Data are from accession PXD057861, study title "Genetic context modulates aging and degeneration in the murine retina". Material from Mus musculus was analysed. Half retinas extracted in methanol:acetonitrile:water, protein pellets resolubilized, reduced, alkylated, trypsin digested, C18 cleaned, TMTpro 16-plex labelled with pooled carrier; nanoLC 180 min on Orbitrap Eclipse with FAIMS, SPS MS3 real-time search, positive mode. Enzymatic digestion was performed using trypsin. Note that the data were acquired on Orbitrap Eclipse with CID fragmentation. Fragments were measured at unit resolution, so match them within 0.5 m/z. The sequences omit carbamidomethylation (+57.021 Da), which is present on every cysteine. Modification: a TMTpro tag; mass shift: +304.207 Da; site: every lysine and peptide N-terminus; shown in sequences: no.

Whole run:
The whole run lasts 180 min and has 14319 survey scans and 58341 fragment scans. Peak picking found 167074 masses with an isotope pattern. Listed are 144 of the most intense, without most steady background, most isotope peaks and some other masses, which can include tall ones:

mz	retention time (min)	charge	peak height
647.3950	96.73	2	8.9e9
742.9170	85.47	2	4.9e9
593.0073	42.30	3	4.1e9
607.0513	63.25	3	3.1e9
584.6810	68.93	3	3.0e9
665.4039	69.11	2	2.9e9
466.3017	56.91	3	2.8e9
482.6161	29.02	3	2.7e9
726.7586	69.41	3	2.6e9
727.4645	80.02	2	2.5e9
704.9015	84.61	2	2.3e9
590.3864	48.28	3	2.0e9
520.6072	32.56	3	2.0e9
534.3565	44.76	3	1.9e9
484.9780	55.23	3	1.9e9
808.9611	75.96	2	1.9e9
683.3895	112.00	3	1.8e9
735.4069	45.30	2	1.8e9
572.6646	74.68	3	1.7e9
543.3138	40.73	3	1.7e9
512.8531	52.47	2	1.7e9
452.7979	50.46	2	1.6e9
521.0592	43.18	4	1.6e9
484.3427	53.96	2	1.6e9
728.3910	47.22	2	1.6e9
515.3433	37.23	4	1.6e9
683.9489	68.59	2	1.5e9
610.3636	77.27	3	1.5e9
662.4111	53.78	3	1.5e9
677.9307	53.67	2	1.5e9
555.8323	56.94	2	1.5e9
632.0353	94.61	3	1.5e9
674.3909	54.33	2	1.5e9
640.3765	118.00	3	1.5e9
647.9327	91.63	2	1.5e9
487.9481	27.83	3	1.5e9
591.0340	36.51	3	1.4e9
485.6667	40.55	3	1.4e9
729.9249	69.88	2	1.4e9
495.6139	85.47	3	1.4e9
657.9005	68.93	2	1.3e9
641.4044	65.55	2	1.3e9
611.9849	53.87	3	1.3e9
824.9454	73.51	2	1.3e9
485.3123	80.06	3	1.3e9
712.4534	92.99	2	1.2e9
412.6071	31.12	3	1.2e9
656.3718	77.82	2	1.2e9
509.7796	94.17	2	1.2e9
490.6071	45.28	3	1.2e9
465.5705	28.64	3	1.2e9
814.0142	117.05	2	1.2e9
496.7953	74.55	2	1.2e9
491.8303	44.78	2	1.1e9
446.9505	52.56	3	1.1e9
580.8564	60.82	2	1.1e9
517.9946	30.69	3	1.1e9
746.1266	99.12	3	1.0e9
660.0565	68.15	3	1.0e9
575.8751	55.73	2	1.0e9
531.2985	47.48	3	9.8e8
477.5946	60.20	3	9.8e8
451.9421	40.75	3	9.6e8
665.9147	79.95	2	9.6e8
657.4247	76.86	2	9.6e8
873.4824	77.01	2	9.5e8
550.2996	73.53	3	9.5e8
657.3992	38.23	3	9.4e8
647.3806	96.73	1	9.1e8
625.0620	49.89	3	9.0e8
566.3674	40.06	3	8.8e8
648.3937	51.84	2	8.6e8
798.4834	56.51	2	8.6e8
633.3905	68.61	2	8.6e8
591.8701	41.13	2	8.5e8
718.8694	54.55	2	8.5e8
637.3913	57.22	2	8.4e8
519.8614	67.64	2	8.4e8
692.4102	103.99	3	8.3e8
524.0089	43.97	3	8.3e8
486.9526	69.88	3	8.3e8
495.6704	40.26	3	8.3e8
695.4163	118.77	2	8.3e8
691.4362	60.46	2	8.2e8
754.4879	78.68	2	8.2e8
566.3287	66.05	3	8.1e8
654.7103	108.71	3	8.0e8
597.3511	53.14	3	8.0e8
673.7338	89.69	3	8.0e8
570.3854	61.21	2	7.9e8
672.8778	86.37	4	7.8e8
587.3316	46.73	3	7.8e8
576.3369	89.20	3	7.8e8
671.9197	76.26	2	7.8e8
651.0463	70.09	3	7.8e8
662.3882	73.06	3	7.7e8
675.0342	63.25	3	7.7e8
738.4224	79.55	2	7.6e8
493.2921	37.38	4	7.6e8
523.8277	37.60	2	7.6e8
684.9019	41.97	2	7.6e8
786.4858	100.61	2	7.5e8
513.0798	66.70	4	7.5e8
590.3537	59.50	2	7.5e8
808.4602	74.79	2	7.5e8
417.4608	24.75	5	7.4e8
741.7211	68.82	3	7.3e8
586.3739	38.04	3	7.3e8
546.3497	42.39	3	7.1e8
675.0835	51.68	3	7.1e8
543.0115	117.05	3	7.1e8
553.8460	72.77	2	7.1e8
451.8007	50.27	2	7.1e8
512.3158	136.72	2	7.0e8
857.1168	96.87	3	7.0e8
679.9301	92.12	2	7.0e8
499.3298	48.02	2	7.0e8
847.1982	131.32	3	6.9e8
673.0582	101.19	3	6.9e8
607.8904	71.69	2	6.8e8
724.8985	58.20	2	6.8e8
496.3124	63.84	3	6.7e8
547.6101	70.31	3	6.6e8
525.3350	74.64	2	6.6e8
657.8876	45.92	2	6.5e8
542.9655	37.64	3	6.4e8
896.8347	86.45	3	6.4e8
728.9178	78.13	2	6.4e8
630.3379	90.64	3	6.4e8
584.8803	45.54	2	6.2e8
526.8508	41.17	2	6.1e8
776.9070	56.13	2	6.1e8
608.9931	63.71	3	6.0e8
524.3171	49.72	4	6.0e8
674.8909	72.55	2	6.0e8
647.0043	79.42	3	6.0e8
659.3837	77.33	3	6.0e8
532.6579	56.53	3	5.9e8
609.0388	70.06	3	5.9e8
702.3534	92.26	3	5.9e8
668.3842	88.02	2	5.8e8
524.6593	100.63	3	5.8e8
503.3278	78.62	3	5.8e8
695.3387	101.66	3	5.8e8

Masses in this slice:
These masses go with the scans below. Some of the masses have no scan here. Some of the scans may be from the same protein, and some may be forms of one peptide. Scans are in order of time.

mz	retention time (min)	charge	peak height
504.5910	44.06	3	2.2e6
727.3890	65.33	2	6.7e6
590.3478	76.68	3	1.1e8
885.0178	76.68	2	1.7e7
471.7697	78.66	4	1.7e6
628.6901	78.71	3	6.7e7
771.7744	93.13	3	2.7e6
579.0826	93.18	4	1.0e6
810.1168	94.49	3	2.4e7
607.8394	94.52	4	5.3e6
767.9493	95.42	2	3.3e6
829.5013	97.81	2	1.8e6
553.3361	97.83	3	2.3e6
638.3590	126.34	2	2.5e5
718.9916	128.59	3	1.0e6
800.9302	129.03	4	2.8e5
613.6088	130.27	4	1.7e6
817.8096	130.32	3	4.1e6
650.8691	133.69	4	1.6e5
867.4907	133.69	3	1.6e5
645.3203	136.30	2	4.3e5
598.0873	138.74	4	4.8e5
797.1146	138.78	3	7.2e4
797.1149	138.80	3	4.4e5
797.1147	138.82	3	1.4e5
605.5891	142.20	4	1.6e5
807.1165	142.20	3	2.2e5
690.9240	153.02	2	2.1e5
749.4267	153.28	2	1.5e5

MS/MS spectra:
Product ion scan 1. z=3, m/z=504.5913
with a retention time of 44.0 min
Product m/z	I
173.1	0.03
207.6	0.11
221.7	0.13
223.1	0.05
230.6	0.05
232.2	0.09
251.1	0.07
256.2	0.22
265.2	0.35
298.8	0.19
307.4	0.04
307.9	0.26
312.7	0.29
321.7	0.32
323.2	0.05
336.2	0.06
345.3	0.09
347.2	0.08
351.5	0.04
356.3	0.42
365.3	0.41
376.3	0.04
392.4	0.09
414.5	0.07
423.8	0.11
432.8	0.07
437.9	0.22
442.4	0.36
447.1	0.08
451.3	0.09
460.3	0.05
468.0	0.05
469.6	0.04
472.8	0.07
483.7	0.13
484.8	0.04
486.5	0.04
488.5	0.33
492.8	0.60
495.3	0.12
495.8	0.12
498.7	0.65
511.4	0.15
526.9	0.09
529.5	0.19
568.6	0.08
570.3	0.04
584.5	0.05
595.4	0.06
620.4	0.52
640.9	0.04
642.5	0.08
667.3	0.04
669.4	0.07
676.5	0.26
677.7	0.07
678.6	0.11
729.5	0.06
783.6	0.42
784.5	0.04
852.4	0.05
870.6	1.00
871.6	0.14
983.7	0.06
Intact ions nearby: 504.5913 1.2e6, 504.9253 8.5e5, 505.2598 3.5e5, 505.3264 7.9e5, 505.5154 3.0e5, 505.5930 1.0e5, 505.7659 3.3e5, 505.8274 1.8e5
Peptide call: HSLSYDCIGR
Match probability: 95%
Source protein: Hydroxymethylglutaryl-CoA synthase, cytoplasmic (Hmgcs1, Q8JZK9)
Annotation: y7 870.6 | prec-H2O^3+ 498.7 | y5 620.4 | y6 783.6 | b4^2+ 365.3 | b1 442.4 | b2^2+ 265.2 | b3^2+ 321.7 | b5-H2O^2+ 437.9 | b2 529.5 | b2-H2O 511.4 | y7 iso1 871.6 | b1^2+ 221.7 | y6^2+ 392.4 | y3 345.3 | y2 232.2 | y9-H2O^2+ 526.9 | b3 642.5 | b5^2+ 447.1 | b9^2+ 669.4 | a1 414.5 | y8 983.7 | b4 729.5 | b7^2+ 584.5 | b8^2+ 640.9 | y6 iso1 784.5

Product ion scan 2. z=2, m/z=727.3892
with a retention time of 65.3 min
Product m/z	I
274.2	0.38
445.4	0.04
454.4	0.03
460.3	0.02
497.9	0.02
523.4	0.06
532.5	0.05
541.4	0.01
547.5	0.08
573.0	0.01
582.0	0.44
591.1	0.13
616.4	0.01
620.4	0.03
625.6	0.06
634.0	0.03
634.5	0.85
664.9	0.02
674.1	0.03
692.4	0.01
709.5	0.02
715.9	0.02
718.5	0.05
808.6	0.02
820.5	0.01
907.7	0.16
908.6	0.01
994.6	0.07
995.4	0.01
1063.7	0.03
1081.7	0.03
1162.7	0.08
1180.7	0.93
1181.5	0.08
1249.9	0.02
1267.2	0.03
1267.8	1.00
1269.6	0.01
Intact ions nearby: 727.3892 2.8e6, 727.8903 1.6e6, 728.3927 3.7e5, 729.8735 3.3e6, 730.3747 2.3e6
Peptide call: TEVSSVSSVSPA
Match probability: 99%
Source protein: Medium-wave-sensitive opsin 1 (Opn1mw, O35599)
Annotation: b10 1267.8 | b9 1180.7 | b3 634.5 | y3 274.2 | b6 907.7 | y6 547.5 | b9 iso1 1181.5 | b9-H2O 1162.7 | b7 994.6 | prec-H2O^2+ 718.5 | b8 1081.7 | b8-H2O 1063.7 | y5 460.3 | b5 808.6 | b6 iso1 908.6

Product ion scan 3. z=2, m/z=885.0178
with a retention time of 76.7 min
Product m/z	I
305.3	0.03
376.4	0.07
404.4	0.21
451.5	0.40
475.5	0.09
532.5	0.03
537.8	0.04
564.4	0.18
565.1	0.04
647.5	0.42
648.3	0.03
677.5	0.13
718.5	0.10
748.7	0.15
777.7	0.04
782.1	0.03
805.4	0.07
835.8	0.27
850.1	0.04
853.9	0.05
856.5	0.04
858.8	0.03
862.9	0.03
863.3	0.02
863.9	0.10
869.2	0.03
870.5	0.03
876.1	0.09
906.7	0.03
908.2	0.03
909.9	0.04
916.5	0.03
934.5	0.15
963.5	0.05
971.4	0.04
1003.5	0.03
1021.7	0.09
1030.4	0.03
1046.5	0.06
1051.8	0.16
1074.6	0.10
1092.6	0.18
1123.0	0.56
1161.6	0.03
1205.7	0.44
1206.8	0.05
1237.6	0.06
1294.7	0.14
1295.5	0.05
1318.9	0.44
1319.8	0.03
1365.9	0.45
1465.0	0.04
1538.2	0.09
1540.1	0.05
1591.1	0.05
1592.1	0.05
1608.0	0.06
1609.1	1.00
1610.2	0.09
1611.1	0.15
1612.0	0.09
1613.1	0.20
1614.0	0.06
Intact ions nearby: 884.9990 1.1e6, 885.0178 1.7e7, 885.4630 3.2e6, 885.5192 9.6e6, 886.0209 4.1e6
Peptide call: VAGDASESALLK
Match probability: 99%
Source protein: Sodium/potassium-transporting ATPase subunit alpha-3 (Atp1a3, Q6PIC6) (or a close relative)
Annotation: y8 1123.0 | y11 1365.9 | b10 1205.7 | b11 1318.9 | b4 647.5 | y1 451.5 | y5 835.8 | b1 404.4 | y2 564.4 | b9 1092.6 | y7 1051.8 | b7 934.5 | y4 748.7 | y10 1294.7 | y3 677.5 | b5 718.5 | b9-H2O 1074.6 | prec-H2O^2+ 876.1 | b2 475.5 | b8 1021.7 | a1 376.4 | b6 805.4 | y9 1237.6 | b10 iso1 1206.8 | a7 906.7 | b7-H2O 916.5 | b11 iso1 1319.8 | b3 532.5 | b8-H2O 1003.5

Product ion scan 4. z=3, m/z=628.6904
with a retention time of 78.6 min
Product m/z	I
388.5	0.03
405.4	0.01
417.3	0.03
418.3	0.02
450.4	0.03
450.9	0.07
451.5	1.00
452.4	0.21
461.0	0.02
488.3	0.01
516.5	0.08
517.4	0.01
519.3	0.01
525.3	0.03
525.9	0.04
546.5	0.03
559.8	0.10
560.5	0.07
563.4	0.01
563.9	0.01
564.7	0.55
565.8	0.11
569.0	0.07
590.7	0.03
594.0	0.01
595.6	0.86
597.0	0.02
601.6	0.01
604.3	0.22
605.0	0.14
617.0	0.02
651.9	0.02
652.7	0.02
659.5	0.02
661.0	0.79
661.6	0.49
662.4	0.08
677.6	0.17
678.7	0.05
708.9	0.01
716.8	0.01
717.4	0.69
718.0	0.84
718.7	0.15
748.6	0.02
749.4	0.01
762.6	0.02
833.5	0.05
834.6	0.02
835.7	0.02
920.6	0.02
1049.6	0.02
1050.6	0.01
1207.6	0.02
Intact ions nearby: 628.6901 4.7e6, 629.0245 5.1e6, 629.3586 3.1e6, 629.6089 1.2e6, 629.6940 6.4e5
Relative to scan 3, this peptide measures about 115.03 Da heavier. Recurring here: scan 3's y1, y2, y3 and y4. Shifted by that mass: that scan's b5 to 833.5 (b6 here).
Peptide call: DVAGDASESALLK
Match probability: 99%
Source protein: Sodium/potassium-transporting ATPase subunit alpha-3 (Atp1a3, Q6PIC6)
Annotation: y1 451.5 | b10-H2O^2+ 595.6 | b11^2+ 661.0 | b12^2+ 717.4 | y2 564.7 | b10^2+ 604.3 | y1 iso1 452.4 | y3 677.6 | y2 iso1 565.8 | b9-H2O^2+ 559.8 | b8-H2O^2+ 516.5 | b9^2+ 569.0 | b6 833.5 | y3 iso1 678.7 | y2-H2O 546.5 | b8^2+ 525.3 | b6^2+ 417.3 | b6 iso1 834.6 | b11-H2O^2+ 651.9 | y4 748.6

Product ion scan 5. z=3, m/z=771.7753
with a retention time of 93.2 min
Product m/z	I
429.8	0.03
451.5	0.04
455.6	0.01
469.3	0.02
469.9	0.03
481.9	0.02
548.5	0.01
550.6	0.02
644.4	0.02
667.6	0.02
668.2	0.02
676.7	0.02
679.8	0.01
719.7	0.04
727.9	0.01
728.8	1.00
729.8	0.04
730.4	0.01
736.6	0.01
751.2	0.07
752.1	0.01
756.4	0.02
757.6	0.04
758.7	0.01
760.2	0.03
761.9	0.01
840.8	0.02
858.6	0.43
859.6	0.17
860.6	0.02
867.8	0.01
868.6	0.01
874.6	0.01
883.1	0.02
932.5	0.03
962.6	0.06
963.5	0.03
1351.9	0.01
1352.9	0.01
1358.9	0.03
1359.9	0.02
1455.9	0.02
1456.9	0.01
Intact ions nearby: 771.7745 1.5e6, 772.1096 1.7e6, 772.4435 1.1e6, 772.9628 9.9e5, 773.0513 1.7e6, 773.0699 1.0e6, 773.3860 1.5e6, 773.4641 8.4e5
Peptide call: GPNALTPPPTTPEWVK
Match probability: 99%
Source protein: Sodium/potassium-transporting ATPase subunit alpha-3 (Atp1a3, Q6PIC6) (or a close relative)
Annotation: y10^2+ 728.8 | b6 858.6 | b6 iso1 859.6 | y5 962.6 | b5 757.6 | y1 451.5 | y5 iso1 963.5 | b6^2+ 429.8 | b15^2+ 932.5 | y9 1358.9 | b11^2+ 676.7 | y9 iso1 1359.9 | y5^2+ 481.9 | y10 1455.9 | y10 iso1 1456.9 | b5 iso1 758.7 | b11 iso1 1352.9 | b11 1351.9

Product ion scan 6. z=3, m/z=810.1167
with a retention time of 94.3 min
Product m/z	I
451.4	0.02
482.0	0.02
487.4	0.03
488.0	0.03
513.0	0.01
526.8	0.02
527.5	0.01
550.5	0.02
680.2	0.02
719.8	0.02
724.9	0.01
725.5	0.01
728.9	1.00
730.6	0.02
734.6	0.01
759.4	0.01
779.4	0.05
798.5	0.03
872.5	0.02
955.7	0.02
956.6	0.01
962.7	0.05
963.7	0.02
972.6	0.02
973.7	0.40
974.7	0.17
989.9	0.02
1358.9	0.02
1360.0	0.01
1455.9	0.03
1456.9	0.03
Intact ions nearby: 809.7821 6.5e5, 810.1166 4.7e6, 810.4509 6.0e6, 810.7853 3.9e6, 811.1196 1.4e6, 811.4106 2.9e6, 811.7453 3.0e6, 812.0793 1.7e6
Against scan 5, this peptide measures about 115.02 Da heavier. Shared peaks include that scan's y1, y5, y9, y10 and y10^2+. Shifted by that mass, divided by the ion's charge: scan 5's b5 to 872.5 (b6 here), b6 to 973.7 (b7 here), b6^2+ to 487.4 (b7^2+ here), b15^2+ to 989.9 (b16^2+ here).
Peptide call: DGPNALTPPPTTPEWVK
Match probability: 90%
Source protein: Sodium/potassium-transporting ATPase subunit alpha-3 (Atp1a3, Q6PIC6) (or a close relative)
Annotation: y10^2+ 728.9 | b7 973.7 | b7 iso1 974.7 | y5 962.7 | b7^2+ 487.4 | y10 1455.9 | y10 iso1 1456.9 | y1 451.4 | y5 iso1 963.7 | b6 872.5 | b16^2+ 989.9 | y9 1358.9 | y2 550.5 | y9 iso1 1360.0

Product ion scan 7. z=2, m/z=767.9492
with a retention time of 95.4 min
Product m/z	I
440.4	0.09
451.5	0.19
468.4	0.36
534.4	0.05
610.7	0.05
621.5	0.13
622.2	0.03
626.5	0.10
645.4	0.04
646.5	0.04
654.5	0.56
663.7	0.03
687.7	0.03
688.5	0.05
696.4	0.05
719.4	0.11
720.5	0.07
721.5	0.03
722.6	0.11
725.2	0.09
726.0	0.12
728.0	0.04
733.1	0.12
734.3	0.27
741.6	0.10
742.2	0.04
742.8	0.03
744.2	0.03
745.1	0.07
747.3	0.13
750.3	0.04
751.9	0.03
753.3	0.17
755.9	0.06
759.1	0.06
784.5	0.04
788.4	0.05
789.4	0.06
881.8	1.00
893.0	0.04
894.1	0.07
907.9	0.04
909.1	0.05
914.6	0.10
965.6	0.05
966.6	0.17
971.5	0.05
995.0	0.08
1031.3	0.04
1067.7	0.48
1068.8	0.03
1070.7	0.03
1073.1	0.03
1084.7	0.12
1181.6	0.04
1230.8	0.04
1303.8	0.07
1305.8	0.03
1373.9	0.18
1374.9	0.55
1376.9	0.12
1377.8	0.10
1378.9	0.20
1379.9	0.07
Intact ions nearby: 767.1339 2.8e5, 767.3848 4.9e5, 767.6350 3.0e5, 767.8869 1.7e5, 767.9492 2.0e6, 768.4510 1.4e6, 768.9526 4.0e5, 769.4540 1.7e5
Peptide call: YWPYGLK
Match probability: 99%
Source protein: Medium-wave-sensitive opsin 1 (Opn1mw, O35599)
Annotation: y5 881.8 | b2 654.5 | y6 1067.7 | b1 468.4 | y1 451.5 | y3 621.5 | b6 1084.7 | b4 914.6 | a2 626.5 | a1 440.4 | prec-H2O^2+ 759.1 | y6^2+ 534.4 | b5 971.5 | y4 784.5 | y6 iso1 1068.8

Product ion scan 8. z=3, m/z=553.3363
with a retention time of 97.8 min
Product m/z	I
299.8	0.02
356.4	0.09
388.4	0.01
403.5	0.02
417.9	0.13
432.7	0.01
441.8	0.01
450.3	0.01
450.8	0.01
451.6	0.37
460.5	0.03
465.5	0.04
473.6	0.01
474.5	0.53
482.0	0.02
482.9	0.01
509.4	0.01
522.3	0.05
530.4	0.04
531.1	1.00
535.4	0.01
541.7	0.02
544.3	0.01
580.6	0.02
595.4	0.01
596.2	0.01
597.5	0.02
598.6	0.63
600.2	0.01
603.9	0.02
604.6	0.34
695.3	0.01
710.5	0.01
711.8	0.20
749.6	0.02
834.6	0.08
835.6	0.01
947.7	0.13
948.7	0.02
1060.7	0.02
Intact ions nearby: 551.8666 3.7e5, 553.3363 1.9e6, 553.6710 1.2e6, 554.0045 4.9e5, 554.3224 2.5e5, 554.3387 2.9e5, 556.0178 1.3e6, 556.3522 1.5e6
Peptide call: VMQNGLLFK
Match probability: 99%
Source protein: Glycerol-3-phosphate dehydrogenase 1-like protein (Gpd1l, Q3ULJ0)
Annotation: b7^2+ 531.1 | y2 598.6 | b6^2+ 474.5 | y1 451.6 | b8^2+ 604.6 | y3 711.8 | b6 947.7 | b5^2+ 417.9 | y3^2+ 356.4 | b5 834.6 | b7-H2O^2+ 522.3 | b6-H2O^2+ 465.5 | y2^2+ 299.8 | b6 iso1 948.7 | b5 iso1 835.6

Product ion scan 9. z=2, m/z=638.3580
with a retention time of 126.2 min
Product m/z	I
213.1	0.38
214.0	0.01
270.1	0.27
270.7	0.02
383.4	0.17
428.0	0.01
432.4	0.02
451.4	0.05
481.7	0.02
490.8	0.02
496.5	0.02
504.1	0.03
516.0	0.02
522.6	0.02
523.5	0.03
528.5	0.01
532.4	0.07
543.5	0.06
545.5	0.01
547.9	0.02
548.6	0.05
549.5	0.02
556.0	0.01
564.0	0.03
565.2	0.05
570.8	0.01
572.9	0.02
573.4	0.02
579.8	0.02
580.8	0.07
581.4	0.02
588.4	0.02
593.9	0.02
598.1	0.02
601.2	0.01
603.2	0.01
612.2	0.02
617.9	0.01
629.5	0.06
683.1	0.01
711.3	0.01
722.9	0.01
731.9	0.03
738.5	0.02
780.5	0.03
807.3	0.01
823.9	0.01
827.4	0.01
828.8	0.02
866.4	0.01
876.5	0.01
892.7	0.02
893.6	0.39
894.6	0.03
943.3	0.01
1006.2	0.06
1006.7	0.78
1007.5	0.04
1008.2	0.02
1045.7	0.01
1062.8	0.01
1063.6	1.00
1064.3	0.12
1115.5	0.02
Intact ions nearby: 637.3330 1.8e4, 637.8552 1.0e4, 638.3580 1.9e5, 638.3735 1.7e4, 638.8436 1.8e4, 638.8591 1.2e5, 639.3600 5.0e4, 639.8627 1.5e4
Peptide call: WTGMIIGPP
Match probability: 98%
Source protein: Ubiquitin-conjugating enzyme E2 variant 1 (Ube2v1, Q9CZY3) (or a close relative)
Annotation: b7 1063.6 | b6 1006.7 | b5 893.6 | y2 213.1 | y3 270.1 | y4 383.4 | prec-H2O^2+ 629.5 | b6 iso1 1007.5 | b4 780.5 | b5 iso1 894.6 | y5 496.5

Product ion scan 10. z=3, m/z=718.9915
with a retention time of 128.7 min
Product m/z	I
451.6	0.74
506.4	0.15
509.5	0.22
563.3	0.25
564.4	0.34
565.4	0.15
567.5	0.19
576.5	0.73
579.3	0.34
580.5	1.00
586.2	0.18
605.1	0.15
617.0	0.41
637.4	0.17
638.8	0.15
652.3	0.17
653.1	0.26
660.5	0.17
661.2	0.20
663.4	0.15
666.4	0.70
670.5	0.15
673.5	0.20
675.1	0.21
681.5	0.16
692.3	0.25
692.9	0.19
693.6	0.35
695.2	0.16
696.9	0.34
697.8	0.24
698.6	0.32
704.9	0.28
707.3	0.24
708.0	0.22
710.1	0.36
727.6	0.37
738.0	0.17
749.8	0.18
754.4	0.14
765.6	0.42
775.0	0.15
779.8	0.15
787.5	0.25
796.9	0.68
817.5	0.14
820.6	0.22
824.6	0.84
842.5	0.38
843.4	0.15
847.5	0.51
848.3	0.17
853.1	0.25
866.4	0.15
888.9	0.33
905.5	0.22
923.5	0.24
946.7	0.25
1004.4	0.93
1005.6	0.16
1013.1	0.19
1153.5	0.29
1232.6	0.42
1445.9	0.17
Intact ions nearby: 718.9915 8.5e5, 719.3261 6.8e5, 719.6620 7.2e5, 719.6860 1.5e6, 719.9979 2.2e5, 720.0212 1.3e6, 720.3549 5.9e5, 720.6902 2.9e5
Peptide call: GFAFDCDDVNFTTDNL
Match probability: 99%
Source protein: Sodium/potassium-transporting ATPase subunit alpha-3 (Atp1a3, Q6PIC6)
Annotation: b3 580.5 | y7 824.6 | b9^2+ 666.4 | b11^2+ 796.9 | b12^2+ 847.5 | b8 1232.6 | b8^2+ 617.0 | b5 842.5 | b4 727.6 | y6 710.1 | b13-H2O^2+ 888.9 | y10 1153.5 | y5 563.3 | y6-H2O 692.3 | b14-H2O^2+ 946.7 | y8 923.5 | b2 509.5 | b10 1445.9 | b5 iso1 843.4

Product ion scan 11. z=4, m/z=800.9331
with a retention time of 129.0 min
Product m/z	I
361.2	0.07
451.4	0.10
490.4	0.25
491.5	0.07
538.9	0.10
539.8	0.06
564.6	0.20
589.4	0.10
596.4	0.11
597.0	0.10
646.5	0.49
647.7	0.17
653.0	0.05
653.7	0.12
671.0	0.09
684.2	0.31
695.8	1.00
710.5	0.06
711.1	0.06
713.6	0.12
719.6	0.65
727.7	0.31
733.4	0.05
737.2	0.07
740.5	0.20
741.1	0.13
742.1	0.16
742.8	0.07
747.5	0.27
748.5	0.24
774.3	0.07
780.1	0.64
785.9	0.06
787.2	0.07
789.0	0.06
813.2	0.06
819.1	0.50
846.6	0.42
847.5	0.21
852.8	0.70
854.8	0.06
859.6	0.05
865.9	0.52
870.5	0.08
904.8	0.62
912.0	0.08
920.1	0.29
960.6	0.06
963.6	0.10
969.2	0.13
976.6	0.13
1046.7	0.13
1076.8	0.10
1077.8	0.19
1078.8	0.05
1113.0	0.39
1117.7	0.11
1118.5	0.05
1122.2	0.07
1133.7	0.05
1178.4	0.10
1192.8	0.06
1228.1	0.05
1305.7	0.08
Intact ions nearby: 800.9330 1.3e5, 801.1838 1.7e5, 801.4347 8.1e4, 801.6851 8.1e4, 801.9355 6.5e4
Peptide call: KQAADMILLDDNFASIVTGVEEGR
Match probability: 99%
Source protein: Sodium/potassium-transporting ATPase subunit alpha-3 (Atp1a3, Q6PIC6) (or a close relative)
Annotation: b2 865.9 | y6 646.5 | y8 846.6 | b7^2+ 684.2 | y7 747.5 | y4 490.4 | y8 iso1 847.5 | b8^2+ 740.5 | b12^2+ 969.2 | y10 1046.7 | y11 1117.7 | b16^2+ 1178.4 | y5 589.4 | b11^2+ 912.0 | y4 iso1 491.5 | y3 361.2 | b10^2+ 854.8 | y11 iso1 1118.5

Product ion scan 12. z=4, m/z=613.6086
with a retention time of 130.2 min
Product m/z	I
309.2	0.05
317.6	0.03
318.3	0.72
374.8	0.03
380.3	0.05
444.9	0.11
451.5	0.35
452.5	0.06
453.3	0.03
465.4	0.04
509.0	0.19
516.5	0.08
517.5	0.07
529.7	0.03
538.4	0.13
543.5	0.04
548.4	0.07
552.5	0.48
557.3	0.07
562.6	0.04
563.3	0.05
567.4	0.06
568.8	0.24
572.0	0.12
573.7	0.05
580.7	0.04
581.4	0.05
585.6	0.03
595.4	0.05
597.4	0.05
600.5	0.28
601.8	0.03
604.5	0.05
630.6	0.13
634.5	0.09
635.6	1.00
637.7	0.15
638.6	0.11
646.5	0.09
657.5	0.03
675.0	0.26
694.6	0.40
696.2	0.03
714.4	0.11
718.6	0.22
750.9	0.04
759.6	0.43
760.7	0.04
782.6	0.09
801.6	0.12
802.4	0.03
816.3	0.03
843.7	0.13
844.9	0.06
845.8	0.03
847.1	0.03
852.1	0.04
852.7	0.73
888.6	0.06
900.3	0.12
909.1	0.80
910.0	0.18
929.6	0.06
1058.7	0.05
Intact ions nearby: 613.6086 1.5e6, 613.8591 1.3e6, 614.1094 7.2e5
Peptide call: LVIEEQSGPFIWIPSK
Match probability: 99%
Source protein: Disks large homolog 2 (Dlg2, Q91XM9)
Annotation: y3 635.6 | b13^2+ 909.1 | b12^2+ 852.7 | y3^2+ 318.3 | b7^2+ 552.5 | b4 or b11^2+ 759.6 | y1 451.5 | y9^2+ 675.0 | y10^2+ 718.6 | b6^2+ 509.0 | y8-H2O^2+ 637.7 | y2 538.4 | b3 630.6 | b12-H2O^2+ 843.7 | b13-H2O^2+ 900.3 | b8-H2O^2+ 572.0 | y11^2+ 782.6 | y8^2+ 646.5 | b5 888.6 | y1 iso1 452.5 | y12^2+ 847.1

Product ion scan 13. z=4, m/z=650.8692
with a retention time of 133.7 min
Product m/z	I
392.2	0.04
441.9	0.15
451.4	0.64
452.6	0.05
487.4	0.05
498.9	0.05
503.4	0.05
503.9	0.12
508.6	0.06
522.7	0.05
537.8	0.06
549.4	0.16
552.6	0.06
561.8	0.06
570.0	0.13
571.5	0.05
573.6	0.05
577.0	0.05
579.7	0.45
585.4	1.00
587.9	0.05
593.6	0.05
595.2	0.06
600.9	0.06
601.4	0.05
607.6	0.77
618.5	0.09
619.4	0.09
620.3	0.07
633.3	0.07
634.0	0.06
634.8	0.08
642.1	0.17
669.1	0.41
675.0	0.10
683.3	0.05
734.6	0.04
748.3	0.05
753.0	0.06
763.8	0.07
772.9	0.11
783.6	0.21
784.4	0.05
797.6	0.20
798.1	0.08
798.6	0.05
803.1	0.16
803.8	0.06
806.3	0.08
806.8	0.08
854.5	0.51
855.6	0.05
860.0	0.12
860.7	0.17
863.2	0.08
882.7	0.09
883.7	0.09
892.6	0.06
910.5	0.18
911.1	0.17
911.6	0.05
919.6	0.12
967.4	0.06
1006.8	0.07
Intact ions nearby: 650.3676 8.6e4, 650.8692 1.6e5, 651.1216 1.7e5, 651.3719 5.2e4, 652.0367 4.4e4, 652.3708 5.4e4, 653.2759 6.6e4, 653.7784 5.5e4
Peptide call: FLSMVNTDDVNAIILAQK
Match probability: 90%
Source protein: KxDL motif-containing protein 1 (Kxd1, E9Q4P0)
Annotation: y1 451.4 | y2 579.7 | b4 783.6 | b12-H2O^2+ 797.6 | y12^2+ 803.1 | y13^2+ 860.0 | b14^2+ 919.6 | b5 882.7 | b12^2+ 806.8 | b4 iso1 784.4 | y1 iso1 452.6

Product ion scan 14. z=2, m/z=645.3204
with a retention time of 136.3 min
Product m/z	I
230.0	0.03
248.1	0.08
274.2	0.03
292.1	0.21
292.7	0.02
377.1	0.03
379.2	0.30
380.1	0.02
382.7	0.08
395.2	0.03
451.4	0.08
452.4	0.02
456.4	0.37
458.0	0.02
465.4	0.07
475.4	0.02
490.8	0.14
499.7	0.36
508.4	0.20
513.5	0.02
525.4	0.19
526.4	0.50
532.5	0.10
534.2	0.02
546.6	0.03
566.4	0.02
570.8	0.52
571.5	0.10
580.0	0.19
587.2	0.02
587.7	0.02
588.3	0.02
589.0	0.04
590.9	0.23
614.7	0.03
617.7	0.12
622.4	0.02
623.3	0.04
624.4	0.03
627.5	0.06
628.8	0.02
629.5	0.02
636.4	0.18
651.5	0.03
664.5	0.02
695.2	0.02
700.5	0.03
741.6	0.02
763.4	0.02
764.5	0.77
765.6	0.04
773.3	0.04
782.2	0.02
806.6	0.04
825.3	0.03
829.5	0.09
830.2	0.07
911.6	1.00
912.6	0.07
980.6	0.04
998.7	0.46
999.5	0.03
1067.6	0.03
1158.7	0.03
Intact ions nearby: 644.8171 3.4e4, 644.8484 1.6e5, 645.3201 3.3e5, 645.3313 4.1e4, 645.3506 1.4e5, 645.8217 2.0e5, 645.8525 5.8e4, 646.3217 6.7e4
Peptide call: CWIFSCL
Match probability: 99%
Source protein: Bleomycin hydrolase (Blmh, Q8R016)
Annotation: b4 911.6 | b3 764.5 | y4 526.4 | b5 998.7 | y3 379.2 | y2 292.1 | y4-H2O 508.4 | prec-H2O^2+ 636.4 | b4 iso1 912.6 | b1 465.4 | b5-H2O 980.6 | a2 623.3 | b3 iso1 765.6 | b6 1158.7 | b2 651.5 | b5 iso1 999.5 | y2-H2O 274.2 | y3 iso1 380.1

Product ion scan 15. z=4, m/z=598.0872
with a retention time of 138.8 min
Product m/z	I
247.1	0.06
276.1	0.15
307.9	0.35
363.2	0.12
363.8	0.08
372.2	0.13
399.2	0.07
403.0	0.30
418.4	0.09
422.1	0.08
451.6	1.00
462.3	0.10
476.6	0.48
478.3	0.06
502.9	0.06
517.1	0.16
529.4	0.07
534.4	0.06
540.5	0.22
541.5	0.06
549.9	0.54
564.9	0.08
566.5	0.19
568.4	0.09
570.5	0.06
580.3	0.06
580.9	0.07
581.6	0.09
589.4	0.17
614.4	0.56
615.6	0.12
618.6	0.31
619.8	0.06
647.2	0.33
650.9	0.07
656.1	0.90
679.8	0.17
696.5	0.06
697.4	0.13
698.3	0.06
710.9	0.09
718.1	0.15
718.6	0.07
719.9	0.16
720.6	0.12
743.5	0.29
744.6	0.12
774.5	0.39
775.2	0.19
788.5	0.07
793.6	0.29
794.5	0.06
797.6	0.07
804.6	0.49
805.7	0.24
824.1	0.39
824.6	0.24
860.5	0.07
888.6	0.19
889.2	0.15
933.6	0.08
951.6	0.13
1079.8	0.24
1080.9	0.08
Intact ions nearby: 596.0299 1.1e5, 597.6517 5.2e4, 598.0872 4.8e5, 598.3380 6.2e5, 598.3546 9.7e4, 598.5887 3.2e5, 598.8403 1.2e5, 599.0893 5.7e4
Peptide call: ISLWFQPEELVEYK
Match probability: 99%
Source protein: Nucleoside diphosphate kinase A (Nme1, P15532)
Annotation: y1 451.6 | y8^2+ 656.1 | y2 614.4 | b4 804.6 | b5^2+ 476.6 | b11^2+ 824.1 | b10^2+ 774.5 | y2^2+ 307.9 | b3 618.6 | b4^2+ 403.0 | y10^2+ 793.6 | y3 743.5 | b4 iso1 805.7 | b6 1079.8 | b12^2+ 888.6 | y9^2+ 719.9 | b9^2+ 718.1 | b5 951.6 | y3^2+ 372.2 | y3 iso1 744.6 | b1 418.4 | y4^2+ 422.1 | b6 iso1 1080.9 | b5-H2O 933.6

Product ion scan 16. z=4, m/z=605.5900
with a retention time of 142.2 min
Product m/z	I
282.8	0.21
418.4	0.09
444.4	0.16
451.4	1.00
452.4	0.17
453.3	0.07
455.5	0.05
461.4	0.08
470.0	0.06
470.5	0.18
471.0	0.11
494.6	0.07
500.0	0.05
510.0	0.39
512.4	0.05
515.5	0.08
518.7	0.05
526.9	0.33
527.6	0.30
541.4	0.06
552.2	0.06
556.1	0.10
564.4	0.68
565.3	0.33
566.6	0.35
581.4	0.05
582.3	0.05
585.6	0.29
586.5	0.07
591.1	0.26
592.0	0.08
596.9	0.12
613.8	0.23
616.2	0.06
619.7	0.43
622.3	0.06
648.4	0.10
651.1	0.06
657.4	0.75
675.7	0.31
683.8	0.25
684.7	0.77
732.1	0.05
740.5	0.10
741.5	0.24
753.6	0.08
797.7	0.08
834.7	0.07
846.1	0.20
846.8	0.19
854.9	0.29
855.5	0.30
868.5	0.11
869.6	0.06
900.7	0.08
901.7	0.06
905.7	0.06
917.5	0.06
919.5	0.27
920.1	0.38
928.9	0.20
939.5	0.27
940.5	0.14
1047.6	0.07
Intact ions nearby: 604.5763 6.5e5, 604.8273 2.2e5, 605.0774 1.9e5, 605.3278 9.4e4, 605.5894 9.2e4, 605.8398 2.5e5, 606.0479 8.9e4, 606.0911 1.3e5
Peptide call: LYGDDALENALQTFIK
Match probability: 99%
Source protein: Exportin-7 (Xpo7, Q9EPK7)
Annotation: y1 451.4 | y9^2+ 684.7 | y2 564.4 | y8^2+ 619.7 | y14^2+ 920.1 | y2 iso1 565.3 | y6^2+ 527.6 | b13^2+ 854.9 | b6 939.5 | b10^2+ 683.8 | y2^2+ 282.8 | b13-H2O^2+ 846.1 | b14^2+ 928.9 | y1 iso1 452.4 | y5^2+ 471.0 | b5 868.5 | b11^2+ 740.5 | b9^2+ 648.4 | b1 418.4 | b4 753.6 | b5 iso1 869.6 | b2 581.4

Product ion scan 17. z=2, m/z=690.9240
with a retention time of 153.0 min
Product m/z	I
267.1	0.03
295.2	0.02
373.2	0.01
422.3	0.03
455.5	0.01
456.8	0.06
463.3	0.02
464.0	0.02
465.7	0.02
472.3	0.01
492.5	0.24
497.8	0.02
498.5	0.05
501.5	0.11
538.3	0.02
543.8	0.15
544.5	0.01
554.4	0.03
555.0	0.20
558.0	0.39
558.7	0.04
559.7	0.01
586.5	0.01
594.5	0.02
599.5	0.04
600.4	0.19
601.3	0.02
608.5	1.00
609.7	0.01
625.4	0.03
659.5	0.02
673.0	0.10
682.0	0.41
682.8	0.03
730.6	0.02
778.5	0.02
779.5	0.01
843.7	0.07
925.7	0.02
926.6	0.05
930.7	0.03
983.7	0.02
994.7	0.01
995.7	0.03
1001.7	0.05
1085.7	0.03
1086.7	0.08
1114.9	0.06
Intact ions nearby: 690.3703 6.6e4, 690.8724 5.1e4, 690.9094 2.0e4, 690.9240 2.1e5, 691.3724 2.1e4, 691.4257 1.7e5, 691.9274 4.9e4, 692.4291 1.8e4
Peptide call: AGLLALSALTF
Match probability: 90%
Source protein: Succinate dehydrogenase [ubiquinone] cytochrome b small subunit, mitochondrial (Sdhd, Q9CXV1)
Annotation: prec-H2O^2+ 682.0 | a9 1086.7 | b6 843.7 | b9 1114.9 | b8 1001.7 | b7 930.7 | y2 267.1 | b5 730.6 | b8-H2O 983.7

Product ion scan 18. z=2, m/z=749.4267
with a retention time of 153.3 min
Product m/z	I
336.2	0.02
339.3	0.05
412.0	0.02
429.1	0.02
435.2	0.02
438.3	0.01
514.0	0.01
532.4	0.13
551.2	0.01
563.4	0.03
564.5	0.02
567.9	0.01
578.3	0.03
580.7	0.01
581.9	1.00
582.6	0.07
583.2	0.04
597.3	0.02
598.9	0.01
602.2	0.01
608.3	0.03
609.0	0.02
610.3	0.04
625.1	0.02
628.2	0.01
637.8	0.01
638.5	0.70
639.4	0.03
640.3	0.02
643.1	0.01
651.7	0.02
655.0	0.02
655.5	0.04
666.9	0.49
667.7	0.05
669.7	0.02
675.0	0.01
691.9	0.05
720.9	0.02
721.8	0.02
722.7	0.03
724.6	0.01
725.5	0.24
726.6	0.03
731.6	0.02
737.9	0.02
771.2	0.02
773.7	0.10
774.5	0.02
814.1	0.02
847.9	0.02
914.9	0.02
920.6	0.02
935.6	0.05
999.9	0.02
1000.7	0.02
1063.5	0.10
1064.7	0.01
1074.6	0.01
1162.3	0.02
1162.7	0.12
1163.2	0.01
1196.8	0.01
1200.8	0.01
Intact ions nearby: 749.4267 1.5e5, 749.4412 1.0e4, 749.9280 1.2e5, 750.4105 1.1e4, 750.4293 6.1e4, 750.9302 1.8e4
Peptide call: AAMFPLQVLGF
Match probability: 85%
Source protein: Pyridoxal kinase (Pdxk, Q8K183)
Annotation: b4 725.5 | b8 1162.7 | b7 1063.5 | y7 773.7 | b6 935.6 | y5 563.4 | b4 iso1 726.6 | y4 435.2 | y8 920.6 | y7 iso1 774.5 | b7 iso1 1064.7

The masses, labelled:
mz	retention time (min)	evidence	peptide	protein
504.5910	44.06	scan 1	HSLSYDCIGR	Hmgcs1
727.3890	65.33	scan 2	TEVSSVSSVSPA	Opn1mw
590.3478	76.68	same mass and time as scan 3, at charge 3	VAGDASESALLK	Atp1a3 (or a close relative)
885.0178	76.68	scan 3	VAGDASESALLK	Atp1a3 (or a close relative)
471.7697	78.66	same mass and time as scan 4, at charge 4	DVAGDASESALLK	Atp1a3
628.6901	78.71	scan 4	DVAGDASESALLK	Atp1a3
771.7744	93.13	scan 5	GPNALTPPPTTPEWVK	Atp1a3 (or a close relative)
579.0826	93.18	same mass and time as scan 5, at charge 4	GPNALTPPPTTPEWVK	Atp1a3 (or a close relative)
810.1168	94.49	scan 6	DGPNALTPPPTTPEWVK	Atp1a3 (or a close relative)
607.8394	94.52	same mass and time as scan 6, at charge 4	DGPNALTPPPTTPEWVK	Atp1a3 (or a close relative)
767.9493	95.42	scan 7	YWPYGLK	Opn1mw
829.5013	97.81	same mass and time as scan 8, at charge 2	VMQNGLLFK	Gpd1l
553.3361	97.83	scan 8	VMQNGLLFK	Gpd1l
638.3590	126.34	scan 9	WTGMIIGPP	Ube2v1 (or a close relative)
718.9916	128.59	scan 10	GFAFDCDDVNFTTDNL	Atp1a3
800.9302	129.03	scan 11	KQAADMILLDDNFASIVTGVEEGR	Atp1a3 (or a close relative)
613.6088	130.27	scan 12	LVIEEQSGPFIWIPSK	Dlg2
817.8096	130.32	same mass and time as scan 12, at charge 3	LVIEEQSGPFIWIPSK	Dlg2
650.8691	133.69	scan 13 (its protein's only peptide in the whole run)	FLSMVNTDDVNAIILAQK	Kxd1 (rests on one peptide)
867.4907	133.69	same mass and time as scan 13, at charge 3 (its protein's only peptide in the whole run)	FLSMVNTDDVNAIILAQK	Kxd1 (rests on one peptide)
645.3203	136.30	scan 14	CWIFSCL	Blmh
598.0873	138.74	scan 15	ISLWFQPEELVEYK	Nme1
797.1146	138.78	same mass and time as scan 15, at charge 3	ISLWFQPEELVEYK	Nme1
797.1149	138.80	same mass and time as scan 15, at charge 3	ISLWFQPEELVEYK	Nme1
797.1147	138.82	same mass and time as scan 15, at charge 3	ISLWFQPEELVEYK	Nme1
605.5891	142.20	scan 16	LYGDDALENALQTFIK	Xpo7
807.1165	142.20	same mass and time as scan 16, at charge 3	LYGDDALENALQTFIK	Xpo7
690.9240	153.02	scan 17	AGLLALSALTF	Sdhd
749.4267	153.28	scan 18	AAMFPLQVLGF	Pdxk

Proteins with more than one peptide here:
- Scans 2 and 7: 2 peptides of Medium-wave-sensitive opsin 1 (Opn1mw, O35599). These scans cover residues 189-195 and 348-359 of its 359 residues.
- Scans 3, 4, 5, 6, 10 and 11: 6 peptides of Sodium/potassium-transporting ATPase subunit alpha-3 (Atp1a3, Q6PIC6). These scans cover residues 65-81, 436-448, 558-573 and 733-756 of its 1013 residues. 4 of the peptides could also come from a close relative.